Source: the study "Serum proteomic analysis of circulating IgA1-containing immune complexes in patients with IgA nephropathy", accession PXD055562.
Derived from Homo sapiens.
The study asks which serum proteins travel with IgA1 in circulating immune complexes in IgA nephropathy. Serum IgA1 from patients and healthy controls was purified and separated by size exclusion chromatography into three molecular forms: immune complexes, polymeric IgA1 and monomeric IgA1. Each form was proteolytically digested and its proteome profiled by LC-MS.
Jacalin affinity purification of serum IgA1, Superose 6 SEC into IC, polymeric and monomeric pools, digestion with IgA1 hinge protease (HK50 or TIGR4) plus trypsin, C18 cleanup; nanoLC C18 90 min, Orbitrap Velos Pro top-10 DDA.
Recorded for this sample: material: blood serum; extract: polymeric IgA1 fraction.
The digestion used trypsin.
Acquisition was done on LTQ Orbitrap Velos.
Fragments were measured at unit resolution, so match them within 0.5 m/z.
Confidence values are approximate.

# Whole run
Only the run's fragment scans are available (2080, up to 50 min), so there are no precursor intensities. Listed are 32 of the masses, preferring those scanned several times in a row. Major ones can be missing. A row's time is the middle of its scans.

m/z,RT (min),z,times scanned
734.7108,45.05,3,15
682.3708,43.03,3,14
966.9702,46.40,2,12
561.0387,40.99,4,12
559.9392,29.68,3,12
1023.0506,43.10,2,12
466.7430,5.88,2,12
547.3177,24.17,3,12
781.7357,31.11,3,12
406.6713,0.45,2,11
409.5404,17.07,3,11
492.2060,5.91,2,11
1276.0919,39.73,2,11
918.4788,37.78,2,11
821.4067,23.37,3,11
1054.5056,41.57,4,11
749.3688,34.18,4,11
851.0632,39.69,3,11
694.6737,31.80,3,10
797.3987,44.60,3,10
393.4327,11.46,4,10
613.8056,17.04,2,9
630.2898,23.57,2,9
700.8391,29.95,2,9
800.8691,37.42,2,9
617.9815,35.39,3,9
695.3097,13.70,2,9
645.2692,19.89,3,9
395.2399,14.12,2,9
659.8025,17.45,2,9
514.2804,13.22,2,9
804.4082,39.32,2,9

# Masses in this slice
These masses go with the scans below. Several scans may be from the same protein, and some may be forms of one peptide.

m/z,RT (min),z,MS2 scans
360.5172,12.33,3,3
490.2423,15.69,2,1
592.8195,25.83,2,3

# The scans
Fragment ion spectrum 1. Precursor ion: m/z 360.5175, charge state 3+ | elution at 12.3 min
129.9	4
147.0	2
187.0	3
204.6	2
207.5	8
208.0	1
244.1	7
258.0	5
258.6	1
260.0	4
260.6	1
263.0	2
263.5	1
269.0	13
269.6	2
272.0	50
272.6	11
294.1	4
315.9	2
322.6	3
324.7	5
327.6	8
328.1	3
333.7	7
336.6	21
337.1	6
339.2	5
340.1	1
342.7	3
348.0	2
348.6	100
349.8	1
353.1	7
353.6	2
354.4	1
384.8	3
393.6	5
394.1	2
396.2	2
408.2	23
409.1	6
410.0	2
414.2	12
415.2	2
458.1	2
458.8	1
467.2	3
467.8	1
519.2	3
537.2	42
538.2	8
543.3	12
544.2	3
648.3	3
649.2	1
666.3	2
Shortlist: {"EMM(+15.99)KIFHK": "toss-up, 45%", "EM(+15.99)MKIFHK": "long shot, 15%"}
Too few site-determining ions to place the modification firmly.
Protein: RecQ-like DNA helicase BLM (BLM, P54132), if the peptide is right
Peaks accounted for (top candidate): b4^2 269.0, y4^2 272.6, y5^2 336.6, b3 408.2, b3 iso1 409.1, y3-NH3 414.2, y3-NH3 iso1 415.2

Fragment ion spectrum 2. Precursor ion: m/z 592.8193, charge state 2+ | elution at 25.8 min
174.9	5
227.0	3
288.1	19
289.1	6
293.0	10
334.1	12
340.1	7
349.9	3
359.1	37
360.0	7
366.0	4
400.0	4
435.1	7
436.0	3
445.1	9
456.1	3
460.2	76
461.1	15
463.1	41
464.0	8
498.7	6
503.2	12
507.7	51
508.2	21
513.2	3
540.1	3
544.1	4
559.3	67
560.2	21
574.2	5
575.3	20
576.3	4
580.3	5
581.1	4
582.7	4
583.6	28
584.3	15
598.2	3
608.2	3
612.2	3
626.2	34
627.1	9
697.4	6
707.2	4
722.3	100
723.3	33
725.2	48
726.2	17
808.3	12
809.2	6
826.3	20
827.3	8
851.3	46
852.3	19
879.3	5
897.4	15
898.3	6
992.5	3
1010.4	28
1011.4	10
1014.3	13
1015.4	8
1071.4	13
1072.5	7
Shortlist: {"MAARTGHTALR": "near certain, 98%"}
Protein: Coenzyme Q-binding protein COQ10 homolog B, mitochondrial (COQ10B, Q9H8M1)
Peaks accounted for: y2 288.1, y3 359.1, y3 iso1 360.0, y4 460.2, y4 iso1 461.1, b5-H2O 513.2, y5-NH3 580.3, parent-H2O^2 583.6, b7-H2O 707.2, b7 725.2, b7 iso1 726.2, b8-H2O 808.3, b8-H2O iso1 809.2, b8 826.3, b8 iso1 827.3, b9-H2O 879.3, b9 897.4, b9 iso1 898.3, b10-H2O 992.5, b10 1010.4, b10 iso1 1011.4

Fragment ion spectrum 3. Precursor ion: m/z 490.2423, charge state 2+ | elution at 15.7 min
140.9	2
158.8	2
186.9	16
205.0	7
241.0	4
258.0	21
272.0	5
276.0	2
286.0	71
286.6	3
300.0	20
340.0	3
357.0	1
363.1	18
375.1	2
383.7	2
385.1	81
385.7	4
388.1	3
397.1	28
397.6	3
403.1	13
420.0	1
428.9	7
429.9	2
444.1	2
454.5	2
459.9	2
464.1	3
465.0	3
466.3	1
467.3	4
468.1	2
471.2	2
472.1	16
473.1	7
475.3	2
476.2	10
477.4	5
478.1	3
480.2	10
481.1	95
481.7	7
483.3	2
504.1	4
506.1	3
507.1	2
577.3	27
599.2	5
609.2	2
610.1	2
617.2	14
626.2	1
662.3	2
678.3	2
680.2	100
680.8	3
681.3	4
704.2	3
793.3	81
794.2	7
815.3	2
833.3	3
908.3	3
Shortlist: {"ADICTLSEK": "near certain, 99%"}
Protein: Albumin (ALB, P02768)
Peaks accounted for: b2 186.9, y2-H2O 258.0, a3 272.0, y2 276.0, b3 300.0, y3 363.1, b4-H2O 385.1, y7^2 397.1, b4 403.1, y4 476.2, parent-H2O^2 481.1, b5 504.1, y5 577.3, b6-H2O 599.2, b6 617.2, y6-H2O 662.3, y6 680.2, b7 704.2, y7 793.3, y7 iso1 794.2, b8-H2O 815.3, b8 833.3, y8 908.3

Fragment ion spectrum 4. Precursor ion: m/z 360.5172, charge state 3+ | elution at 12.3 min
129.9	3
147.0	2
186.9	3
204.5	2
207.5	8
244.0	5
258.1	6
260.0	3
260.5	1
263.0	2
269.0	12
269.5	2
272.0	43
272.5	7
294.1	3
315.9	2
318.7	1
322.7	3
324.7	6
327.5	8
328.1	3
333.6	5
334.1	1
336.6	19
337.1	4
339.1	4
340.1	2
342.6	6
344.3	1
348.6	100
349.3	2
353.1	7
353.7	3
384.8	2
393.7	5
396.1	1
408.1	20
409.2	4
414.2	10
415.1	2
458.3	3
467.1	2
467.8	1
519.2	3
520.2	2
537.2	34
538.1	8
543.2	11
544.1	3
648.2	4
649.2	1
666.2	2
Shortlist: {"EM(+15.99)MKIFHK": "long shot, 25%", "EMM(+15.99)KIFHK": "long shot, 20%"}
Too few site-determining ions to place the modification firmly.
Protein: RecQ-like DNA helicase BLM (BLM, P54132), if the peptide is right
Peaks accounted for (top candidate): b4^2 269.0, y5^2 336.6, b3 408.1, b3 iso1 409.2, y3-NH3 414.2, y3-NH3 iso1 415.1

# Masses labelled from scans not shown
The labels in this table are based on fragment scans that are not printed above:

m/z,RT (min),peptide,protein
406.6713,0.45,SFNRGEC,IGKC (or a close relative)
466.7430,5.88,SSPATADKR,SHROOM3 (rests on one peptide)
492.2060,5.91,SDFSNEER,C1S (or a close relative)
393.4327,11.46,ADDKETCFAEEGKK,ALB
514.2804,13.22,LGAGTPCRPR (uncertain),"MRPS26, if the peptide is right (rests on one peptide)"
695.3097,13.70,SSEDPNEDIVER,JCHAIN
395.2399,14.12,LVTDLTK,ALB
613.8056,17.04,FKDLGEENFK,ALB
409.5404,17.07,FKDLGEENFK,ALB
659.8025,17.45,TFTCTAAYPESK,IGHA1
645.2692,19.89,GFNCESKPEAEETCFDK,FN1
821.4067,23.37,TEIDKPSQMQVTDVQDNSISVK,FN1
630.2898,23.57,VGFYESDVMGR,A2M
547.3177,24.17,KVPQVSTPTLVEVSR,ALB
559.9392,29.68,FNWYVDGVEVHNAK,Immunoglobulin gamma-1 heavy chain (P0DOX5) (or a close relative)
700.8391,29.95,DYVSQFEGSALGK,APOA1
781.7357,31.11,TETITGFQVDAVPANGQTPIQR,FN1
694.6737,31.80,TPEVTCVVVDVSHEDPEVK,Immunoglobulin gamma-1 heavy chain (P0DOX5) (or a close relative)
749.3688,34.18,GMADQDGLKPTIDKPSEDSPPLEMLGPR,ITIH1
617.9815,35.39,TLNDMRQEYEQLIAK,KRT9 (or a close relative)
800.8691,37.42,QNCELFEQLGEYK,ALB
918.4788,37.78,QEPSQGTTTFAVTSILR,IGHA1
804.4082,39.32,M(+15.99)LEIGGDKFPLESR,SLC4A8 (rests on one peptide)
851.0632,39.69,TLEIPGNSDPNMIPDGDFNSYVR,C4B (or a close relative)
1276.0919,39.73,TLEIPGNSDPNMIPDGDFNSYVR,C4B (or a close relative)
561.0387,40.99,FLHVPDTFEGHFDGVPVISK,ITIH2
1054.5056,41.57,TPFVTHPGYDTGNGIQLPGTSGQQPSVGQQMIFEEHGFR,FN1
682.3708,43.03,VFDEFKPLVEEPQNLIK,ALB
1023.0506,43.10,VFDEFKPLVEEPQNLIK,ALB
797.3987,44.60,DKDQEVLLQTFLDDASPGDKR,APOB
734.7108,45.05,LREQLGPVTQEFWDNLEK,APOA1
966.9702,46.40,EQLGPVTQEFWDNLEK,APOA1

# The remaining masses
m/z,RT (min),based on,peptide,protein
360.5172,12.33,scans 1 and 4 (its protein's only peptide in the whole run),EMM(+15.99)KIFHK (only a guess),"BLM, if the peptide is right (rests on one peptide)"
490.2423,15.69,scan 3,ADICTLSEK,ALB
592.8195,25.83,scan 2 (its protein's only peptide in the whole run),MAARTGHTALR,COQ10B (rests on one peptide)